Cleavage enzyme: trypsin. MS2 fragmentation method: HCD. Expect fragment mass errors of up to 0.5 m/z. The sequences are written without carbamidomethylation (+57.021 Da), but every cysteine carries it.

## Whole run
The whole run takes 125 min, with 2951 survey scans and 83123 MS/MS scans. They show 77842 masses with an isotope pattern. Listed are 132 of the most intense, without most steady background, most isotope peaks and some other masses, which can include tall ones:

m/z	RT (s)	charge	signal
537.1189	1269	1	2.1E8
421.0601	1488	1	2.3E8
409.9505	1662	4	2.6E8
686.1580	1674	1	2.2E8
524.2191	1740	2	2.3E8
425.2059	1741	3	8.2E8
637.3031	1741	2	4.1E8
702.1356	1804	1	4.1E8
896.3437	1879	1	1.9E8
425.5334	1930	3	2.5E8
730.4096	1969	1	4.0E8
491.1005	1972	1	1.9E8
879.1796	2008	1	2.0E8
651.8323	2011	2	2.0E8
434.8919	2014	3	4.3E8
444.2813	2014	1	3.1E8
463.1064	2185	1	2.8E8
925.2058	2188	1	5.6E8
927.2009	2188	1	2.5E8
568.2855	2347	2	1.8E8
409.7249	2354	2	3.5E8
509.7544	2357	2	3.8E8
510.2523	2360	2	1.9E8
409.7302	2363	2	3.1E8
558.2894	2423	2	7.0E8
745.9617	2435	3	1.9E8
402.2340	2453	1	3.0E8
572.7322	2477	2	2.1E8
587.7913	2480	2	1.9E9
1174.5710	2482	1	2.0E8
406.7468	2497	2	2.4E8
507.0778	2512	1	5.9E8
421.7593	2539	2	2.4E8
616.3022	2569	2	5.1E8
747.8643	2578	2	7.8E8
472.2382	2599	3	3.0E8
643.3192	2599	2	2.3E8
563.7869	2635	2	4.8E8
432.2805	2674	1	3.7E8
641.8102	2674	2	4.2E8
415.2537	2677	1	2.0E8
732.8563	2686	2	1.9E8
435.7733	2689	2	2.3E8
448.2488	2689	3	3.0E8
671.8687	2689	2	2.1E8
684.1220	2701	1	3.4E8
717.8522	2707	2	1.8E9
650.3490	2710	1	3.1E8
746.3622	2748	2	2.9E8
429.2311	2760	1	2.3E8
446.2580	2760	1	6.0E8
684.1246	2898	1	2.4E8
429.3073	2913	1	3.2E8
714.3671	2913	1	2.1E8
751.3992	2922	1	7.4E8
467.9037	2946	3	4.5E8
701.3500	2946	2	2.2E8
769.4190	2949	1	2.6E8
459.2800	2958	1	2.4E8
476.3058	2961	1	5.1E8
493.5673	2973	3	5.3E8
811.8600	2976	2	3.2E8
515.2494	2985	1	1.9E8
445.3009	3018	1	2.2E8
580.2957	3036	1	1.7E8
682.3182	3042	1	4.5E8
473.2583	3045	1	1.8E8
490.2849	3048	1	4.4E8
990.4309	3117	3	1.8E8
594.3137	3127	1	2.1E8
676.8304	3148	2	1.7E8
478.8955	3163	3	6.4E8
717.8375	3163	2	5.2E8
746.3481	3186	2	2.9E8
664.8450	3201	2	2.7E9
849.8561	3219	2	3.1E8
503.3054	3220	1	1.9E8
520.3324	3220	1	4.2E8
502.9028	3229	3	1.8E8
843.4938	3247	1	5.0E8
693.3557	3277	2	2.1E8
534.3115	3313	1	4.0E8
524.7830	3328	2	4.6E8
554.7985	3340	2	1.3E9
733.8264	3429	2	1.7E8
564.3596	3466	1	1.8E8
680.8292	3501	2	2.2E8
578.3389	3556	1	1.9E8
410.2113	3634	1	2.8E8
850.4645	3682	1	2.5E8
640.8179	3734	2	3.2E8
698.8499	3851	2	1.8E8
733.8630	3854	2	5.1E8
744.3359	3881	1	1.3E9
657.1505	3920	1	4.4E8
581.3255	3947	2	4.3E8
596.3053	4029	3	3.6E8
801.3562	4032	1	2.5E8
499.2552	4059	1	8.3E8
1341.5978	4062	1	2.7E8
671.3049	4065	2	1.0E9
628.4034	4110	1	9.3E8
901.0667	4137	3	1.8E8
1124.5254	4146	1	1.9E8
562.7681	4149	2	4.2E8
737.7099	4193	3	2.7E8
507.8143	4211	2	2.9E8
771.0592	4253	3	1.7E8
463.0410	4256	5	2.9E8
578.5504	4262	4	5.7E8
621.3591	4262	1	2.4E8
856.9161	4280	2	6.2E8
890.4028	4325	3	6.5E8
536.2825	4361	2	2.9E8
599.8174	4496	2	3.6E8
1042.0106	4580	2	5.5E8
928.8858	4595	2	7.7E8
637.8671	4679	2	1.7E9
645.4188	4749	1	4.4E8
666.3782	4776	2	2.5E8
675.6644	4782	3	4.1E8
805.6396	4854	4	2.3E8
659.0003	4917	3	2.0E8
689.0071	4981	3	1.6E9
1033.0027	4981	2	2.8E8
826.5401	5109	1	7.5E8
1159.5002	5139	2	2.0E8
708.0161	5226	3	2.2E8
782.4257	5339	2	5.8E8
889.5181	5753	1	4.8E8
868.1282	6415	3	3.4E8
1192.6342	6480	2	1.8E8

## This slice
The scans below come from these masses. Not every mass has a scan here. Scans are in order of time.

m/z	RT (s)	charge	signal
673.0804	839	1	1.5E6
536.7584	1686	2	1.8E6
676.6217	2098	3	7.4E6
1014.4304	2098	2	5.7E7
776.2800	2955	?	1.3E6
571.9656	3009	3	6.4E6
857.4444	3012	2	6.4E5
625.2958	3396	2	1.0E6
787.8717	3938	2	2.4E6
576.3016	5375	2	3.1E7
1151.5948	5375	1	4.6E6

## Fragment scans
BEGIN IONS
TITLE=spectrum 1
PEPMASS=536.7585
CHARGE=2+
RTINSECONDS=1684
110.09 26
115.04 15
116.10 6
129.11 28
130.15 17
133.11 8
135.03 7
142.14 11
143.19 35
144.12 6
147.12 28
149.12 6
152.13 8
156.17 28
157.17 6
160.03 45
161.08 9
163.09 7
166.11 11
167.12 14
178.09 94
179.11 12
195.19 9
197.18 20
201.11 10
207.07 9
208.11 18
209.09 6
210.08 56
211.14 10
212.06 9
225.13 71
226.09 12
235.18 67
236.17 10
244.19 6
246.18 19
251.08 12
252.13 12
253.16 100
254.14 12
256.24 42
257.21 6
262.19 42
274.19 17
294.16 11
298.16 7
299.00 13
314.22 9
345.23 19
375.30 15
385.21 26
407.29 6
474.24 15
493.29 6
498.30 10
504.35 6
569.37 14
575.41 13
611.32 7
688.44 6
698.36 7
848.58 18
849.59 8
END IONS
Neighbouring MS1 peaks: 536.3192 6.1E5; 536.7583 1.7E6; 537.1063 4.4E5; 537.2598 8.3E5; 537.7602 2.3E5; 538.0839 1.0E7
Peak identities:
225.13,b2
262.19,y2
129.11,y1-H2O
147.12,y1
110.09,immonium H
385.21,b3
197.18,a2
848.58,y7
375.30,y3
569.37,b5
575.41,y5
498.30,b4
207.07,b2-H2O
849.59,y7 M+1
698.36,b6
504.35,y4
688.44,y6
244.19,y2-H2O
493.29,y8^2+
Proposed peptide: SHCIAEIDK
Match probability: 0.99

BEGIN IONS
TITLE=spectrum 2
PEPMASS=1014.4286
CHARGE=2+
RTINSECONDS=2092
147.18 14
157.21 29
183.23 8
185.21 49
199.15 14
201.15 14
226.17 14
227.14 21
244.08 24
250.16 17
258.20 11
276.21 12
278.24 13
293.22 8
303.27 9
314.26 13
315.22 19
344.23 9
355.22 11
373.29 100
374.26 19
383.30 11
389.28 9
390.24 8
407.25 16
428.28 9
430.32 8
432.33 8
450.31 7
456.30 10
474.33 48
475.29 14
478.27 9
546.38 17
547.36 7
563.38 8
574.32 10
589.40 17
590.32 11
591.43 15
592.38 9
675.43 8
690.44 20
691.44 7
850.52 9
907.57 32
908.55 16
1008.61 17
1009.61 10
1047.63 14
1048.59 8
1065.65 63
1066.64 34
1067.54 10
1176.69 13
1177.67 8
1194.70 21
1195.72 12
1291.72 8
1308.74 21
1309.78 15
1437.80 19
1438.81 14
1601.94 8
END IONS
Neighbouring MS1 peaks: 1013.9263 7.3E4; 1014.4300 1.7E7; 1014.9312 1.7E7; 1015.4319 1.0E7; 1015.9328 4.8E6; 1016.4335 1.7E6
Peak identities:
373.29,y3
1065.65,y10
185.21,b2
474.33,y4
1066.64,y10 M+1
907.57,y8
157.21,a2
1194.70,y11
1308.74,y12
690.44,y6
374.26,y3 M+1
1437.80,y13
589.40,y5
1008.61,y9
908.55,y8 M+1
1309.78,y12 M+1
591.43,b5
475.29,y4 M+1
147.18,y1
1438.81,y13 M+1
1047.63,y10-H2O
314.26,b3
1176.69,y11-H2O
1195.72,y11 M+1
276.21,y2
258.20,y2-H2O
574.32,b5-NH3
1009.61,y9 M+1
456.30,y4-H2O
850.52,y7
428.28,b4
1291.72,y12-NH3
563.38,a5
691.44,y6 M+1
Proposed peptide: LAENYENEGTGCTDTPEK
Match probability: 0.99

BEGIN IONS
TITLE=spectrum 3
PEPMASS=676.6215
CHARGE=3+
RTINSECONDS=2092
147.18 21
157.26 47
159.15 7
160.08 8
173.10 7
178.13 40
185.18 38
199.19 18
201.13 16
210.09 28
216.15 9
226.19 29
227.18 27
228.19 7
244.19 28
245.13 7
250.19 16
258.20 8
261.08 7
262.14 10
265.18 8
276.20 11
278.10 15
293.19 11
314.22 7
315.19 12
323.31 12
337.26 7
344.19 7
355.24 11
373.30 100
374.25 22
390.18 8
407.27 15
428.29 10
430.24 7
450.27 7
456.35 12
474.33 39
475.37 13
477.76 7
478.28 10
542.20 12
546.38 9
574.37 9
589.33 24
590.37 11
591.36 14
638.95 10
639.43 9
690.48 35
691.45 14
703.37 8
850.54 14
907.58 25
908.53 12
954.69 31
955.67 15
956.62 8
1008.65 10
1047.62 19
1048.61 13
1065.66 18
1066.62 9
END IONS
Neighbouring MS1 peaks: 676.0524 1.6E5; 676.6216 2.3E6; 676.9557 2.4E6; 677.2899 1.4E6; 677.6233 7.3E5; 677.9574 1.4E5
Same neutral mass as scan 2, in a different charge state and at about the same time. Recurring here: scan 2's y3, y4, y5, y6, y7, y8, y9 and y10.
Peak identities:
373.30,y3
157.26,a2
474.33,y4
185.18,b2
690.48,y6
907.58,y8
589.33,y5
374.25,y3 M+1
147.18,y1
1065.66,y10
850.54,y7
591.36,b5
691.45,y6 M+1
475.37,y4 M+1
456.35,y4-H2O
908.53,y8 M+1
590.37,y5 M+1
276.20,y2
355.24,y3-H2O
1008.65,y9
428.29,b4
574.37,b5-NH3
1066.62,y10 M+1
258.20,y2-H2O
703.37,b6-NH3
314.22,b3
Proposed peptide: LAENYENEGTGCTDTPEK
Match probability: 0.99

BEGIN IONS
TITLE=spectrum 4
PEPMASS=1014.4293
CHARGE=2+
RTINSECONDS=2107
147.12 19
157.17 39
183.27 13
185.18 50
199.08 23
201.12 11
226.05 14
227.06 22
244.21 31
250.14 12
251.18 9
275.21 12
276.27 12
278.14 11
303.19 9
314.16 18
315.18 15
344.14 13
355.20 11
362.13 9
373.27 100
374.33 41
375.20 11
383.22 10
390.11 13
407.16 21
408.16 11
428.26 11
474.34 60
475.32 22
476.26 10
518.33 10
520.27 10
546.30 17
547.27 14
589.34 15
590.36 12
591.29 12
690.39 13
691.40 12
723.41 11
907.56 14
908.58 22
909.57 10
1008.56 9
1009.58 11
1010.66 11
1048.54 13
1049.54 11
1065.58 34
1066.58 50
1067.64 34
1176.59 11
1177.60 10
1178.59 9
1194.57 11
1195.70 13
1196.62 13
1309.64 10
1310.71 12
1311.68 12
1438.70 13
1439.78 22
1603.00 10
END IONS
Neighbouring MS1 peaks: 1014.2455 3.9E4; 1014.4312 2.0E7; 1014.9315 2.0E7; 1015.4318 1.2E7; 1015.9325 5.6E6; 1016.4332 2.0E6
Same neutral mass as scan 3, in a different charge state and at about the same time. Recurring here: scan 3's y2, y3, y4, y5, y6, y8, y9 and y10.
Peak identities:
373.27,y3
474.34,y4
185.18,b2
157.17,a2
1065.58,y10
1439.78,b13
475.32,y4 M+1
147.12,y1
314.16,b3
589.34,y5
907.56,y8
690.39,y6
591.29,b5
276.27,y2
428.26,b4
1194.57,y11
355.20,y3-H2O
1176.59,y11-H2O
1177.60,y11-H2O M+1
1178.59,b11
1008.56,y9
Proposed peptide: LAENYENEGTGCTDTPEK
Match probability: 0.99

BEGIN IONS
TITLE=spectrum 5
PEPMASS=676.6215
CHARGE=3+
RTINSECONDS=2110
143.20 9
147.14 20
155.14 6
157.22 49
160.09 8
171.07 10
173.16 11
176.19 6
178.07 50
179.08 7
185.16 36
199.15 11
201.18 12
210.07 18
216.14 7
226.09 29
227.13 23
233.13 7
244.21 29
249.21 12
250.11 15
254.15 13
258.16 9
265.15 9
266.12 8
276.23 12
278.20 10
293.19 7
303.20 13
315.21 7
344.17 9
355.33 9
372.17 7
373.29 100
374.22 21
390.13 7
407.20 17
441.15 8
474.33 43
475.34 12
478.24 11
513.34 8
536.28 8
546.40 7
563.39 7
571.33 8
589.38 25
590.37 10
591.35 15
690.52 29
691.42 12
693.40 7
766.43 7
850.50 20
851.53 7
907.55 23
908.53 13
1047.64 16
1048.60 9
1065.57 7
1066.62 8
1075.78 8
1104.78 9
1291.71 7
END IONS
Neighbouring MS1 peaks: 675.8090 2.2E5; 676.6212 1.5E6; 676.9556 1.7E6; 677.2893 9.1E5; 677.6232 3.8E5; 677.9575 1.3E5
The same precursor as scan 3 and at about the same time. Recurring here: that scan's y2, y3, y4, y5, y6, y7, y8 and y10.
Peak identities:
373.29,y3
157.22,a2
474.33,y4
185.16,b2
690.52,y6
589.38,y5
907.55,y8
374.22,y3 M+1
850.50,y7
147.14,y1
591.35,b5
908.53,y8 M+1
691.42,y6 M+1
475.34,y4 M+1
276.23,y2
590.37,y5 M+1
355.33,y3-H2O
258.16,y2-H2O
571.33,y5-H2O
851.53,y7 M+1
1065.57,y10
563.39,a5
Proposed peptide: LAENYENEGTGCTDTPEK
Match probability: 0.99

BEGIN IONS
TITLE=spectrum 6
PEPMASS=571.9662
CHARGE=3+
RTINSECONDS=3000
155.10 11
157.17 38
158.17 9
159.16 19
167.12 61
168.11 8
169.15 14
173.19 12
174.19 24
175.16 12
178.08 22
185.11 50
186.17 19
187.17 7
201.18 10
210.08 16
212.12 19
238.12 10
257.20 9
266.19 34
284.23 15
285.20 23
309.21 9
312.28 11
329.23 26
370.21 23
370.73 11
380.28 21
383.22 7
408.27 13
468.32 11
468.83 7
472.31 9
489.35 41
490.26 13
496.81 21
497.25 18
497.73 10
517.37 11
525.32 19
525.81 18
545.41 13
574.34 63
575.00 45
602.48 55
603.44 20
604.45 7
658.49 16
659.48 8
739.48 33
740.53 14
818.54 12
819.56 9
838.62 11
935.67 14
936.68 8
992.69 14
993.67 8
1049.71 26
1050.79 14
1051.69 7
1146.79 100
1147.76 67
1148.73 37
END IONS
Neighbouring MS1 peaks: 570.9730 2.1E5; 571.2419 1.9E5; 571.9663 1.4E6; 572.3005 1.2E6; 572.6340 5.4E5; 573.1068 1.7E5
Peak identities:
1146.79,y11
1147.76,y11 M+1
602.48,y5
489.35,y4
157.17,b2
739.48,y6
1049.71,y10
329.23,y3
285.20,b3
496.81,y9^2+
603.44,y5 M+1
525.32,y10^2+
992.69,y9
740.53,y6 M+1
1050.79,y10 M+1
935.67,y8
490.26,y4 M+1
312.28,y3-NH3
838.62,y7
468.32,y8^2+
257.20,a3
472.31,y4-NH3
936.68,y8 M+1
993.67,y9 M+1
383.22,y11^3+
Proposed peptide: VGQPSVPGGPVHLCPGR
Match probability: 0.99

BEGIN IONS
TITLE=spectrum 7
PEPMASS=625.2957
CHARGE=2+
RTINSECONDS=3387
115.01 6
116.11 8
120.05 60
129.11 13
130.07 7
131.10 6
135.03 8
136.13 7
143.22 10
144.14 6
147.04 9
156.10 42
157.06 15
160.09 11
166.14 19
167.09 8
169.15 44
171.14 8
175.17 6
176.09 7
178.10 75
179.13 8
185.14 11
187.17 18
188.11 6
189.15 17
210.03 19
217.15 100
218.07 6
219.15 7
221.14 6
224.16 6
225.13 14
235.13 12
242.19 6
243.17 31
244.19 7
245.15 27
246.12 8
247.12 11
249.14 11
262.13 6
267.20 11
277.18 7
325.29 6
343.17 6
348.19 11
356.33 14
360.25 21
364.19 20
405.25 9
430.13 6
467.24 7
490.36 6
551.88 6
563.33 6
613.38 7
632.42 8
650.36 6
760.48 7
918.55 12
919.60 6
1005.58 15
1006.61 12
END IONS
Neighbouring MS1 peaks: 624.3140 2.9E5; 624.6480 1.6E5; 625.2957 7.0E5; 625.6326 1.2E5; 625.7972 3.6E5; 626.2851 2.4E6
Peak identities:
217.15,a2
156.10,y1
243.17,y2
245.15,b2
1005.58,y9
225.13,y2-H2O
356.33,y3
918.55,y8
1006.61,y9 M+1
613.38,y5
467.24,y4-NH3
760.48,y6
919.60,y8 M+1
490.36,b5
551.88,y10^2+
Proposed peptide: FPSGTFEQISH
Match probability: 0.99

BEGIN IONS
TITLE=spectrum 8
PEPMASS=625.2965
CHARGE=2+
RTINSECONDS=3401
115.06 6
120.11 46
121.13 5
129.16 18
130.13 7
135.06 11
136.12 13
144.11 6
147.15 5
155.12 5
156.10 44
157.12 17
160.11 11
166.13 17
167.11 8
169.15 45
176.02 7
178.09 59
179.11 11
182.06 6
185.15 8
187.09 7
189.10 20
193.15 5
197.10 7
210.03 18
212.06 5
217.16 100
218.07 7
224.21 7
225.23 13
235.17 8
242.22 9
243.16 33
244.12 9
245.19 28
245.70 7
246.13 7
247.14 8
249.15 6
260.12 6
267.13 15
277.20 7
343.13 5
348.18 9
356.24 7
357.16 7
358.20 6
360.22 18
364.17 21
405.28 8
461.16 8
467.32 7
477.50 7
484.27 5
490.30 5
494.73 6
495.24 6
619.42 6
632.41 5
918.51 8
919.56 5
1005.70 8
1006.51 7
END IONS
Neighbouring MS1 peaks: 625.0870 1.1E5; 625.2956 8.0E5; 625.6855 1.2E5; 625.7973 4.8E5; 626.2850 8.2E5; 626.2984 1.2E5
The same precursor as scan 7 and at about the same time. The peaks in common include that scan's b2, b5, y1, y2, y3, y8 and y9.
Peak identities:
217.16,a2
156.10,y1
243.16,y2
245.19,b2
225.23,y2-H2O
1005.70,y9
918.51,y8
467.32,y4-NH3
356.24,y3
619.42,b6-H2O
919.56,y8 M+1
484.27,y4
490.30,b5
Proposed peptide: FPSGTFEQISH
Match probability: 0.99

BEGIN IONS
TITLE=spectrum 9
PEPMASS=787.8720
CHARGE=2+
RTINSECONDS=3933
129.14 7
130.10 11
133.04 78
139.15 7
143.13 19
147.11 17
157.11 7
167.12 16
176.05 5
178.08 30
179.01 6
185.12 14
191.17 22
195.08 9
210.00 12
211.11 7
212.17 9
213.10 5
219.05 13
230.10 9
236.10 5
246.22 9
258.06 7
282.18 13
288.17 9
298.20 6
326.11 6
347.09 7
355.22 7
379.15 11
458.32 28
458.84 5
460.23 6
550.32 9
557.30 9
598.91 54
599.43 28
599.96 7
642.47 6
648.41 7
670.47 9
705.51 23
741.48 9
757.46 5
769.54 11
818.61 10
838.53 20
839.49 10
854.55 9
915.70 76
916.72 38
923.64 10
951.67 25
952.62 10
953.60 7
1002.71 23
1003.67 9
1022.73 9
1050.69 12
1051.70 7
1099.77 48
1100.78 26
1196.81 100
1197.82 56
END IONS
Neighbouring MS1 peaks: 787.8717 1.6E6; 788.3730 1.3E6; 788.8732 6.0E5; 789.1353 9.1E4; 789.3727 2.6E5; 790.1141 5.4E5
Peak identities:
1196.81,y11
915.70,y8
1197.82,y11 M+1
598.91,y11^2+
1099.77,y10
916.72,y8 M+1
458.32,b4-H2O
1100.78,y10 M+1
705.51,y6
1002.71,y9
191.17,a2
379.15,b3
818.61,y7
246.22,y2
1003.67,y9 M+1
648.41,y5
642.47,b6-H2O
757.46,b7
Proposed peptide: SMCPPSPLGCELVK
Match probability: 0.99

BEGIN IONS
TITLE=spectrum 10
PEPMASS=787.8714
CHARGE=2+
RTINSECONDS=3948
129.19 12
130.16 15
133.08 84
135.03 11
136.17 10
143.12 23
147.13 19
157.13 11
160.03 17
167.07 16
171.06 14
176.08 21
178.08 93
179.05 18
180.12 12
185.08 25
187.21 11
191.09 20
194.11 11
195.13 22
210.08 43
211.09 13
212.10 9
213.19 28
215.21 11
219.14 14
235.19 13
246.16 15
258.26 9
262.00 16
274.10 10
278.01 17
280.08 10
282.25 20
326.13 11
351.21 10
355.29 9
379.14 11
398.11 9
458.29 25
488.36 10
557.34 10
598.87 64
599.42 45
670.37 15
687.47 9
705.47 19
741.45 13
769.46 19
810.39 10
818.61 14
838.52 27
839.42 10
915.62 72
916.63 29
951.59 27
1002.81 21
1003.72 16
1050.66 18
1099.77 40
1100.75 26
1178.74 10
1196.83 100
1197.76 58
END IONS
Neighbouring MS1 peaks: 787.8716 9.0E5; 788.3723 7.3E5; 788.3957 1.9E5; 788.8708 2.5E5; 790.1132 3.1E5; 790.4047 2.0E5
The same precursor as scan 9 and at about the same time. The peaks in common include scan 9's y2, y6, y7, y8, y9, y10, y11 and y11^2+.
Peak identities:
1196.83,y11
915.62,y8
598.87,y11^2+
1197.76,y11 M+1
1099.77,y10
916.63,y8 M+1
1100.75,y10 M+1
458.29,b4-H2O
1002.81,y9
191.09,a2
705.47,y6
147.13,y1
1003.72,y9 M+1
130.16,y1-NH3
246.16,y2
219.14,b2
818.61,y7
129.19,y1-H2O
379.14,b3
351.21,a3
488.36,y4
1178.74,y11-H2O
687.47,y6-H2O
Proposed peptide: SMCPPSPLGCELVK
Match probability: 0.99

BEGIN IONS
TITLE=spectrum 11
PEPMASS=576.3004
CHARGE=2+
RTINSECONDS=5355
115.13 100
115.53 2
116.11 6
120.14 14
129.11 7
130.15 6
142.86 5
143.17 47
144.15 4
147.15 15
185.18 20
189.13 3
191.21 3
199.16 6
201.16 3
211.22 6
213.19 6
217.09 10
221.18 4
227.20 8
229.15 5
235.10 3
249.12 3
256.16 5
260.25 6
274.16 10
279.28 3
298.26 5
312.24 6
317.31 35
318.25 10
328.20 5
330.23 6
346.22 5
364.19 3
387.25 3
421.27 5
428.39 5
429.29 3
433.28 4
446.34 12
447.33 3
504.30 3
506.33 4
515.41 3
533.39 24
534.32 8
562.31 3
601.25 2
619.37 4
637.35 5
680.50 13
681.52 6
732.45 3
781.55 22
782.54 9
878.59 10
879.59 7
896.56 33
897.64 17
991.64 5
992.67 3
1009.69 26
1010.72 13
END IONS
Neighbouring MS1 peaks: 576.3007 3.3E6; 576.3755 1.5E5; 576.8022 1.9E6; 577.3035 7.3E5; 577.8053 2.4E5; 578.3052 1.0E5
Peak identities:
115.13,a2
143.17,b2
317.31,y3
896.56,y8
1009.69,y9
781.55,y7
897.64,y8 M+1
147.15,y1
1010.72,y9 M+1
878.59,y8-H2O
782.54,y7 M+1
534.32,b5
129.11,y1-H2O
260.25,y5^2+
991.64,y9-H2O
256.16,b3
506.33,a5
Proposed peptide: AALDYVSDIGK
Match probability: 0.99

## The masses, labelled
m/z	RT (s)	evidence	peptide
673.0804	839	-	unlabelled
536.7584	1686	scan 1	SHCIAEIDK
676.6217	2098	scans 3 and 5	LAENYENEGTGCTDTPEK
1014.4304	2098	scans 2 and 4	LAENYENEGTGCTDTPEK
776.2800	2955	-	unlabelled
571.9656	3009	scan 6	VGQPSVPGGPVHLCPGR
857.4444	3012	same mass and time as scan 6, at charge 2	VGQPSVPGGPVHLCPGR
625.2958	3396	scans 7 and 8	FPSGTFEQISH
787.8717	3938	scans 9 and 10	SMCPPSPLGCELVK
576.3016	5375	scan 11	AALDYVSDIGK
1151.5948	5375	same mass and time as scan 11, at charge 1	AALDYVSDIGK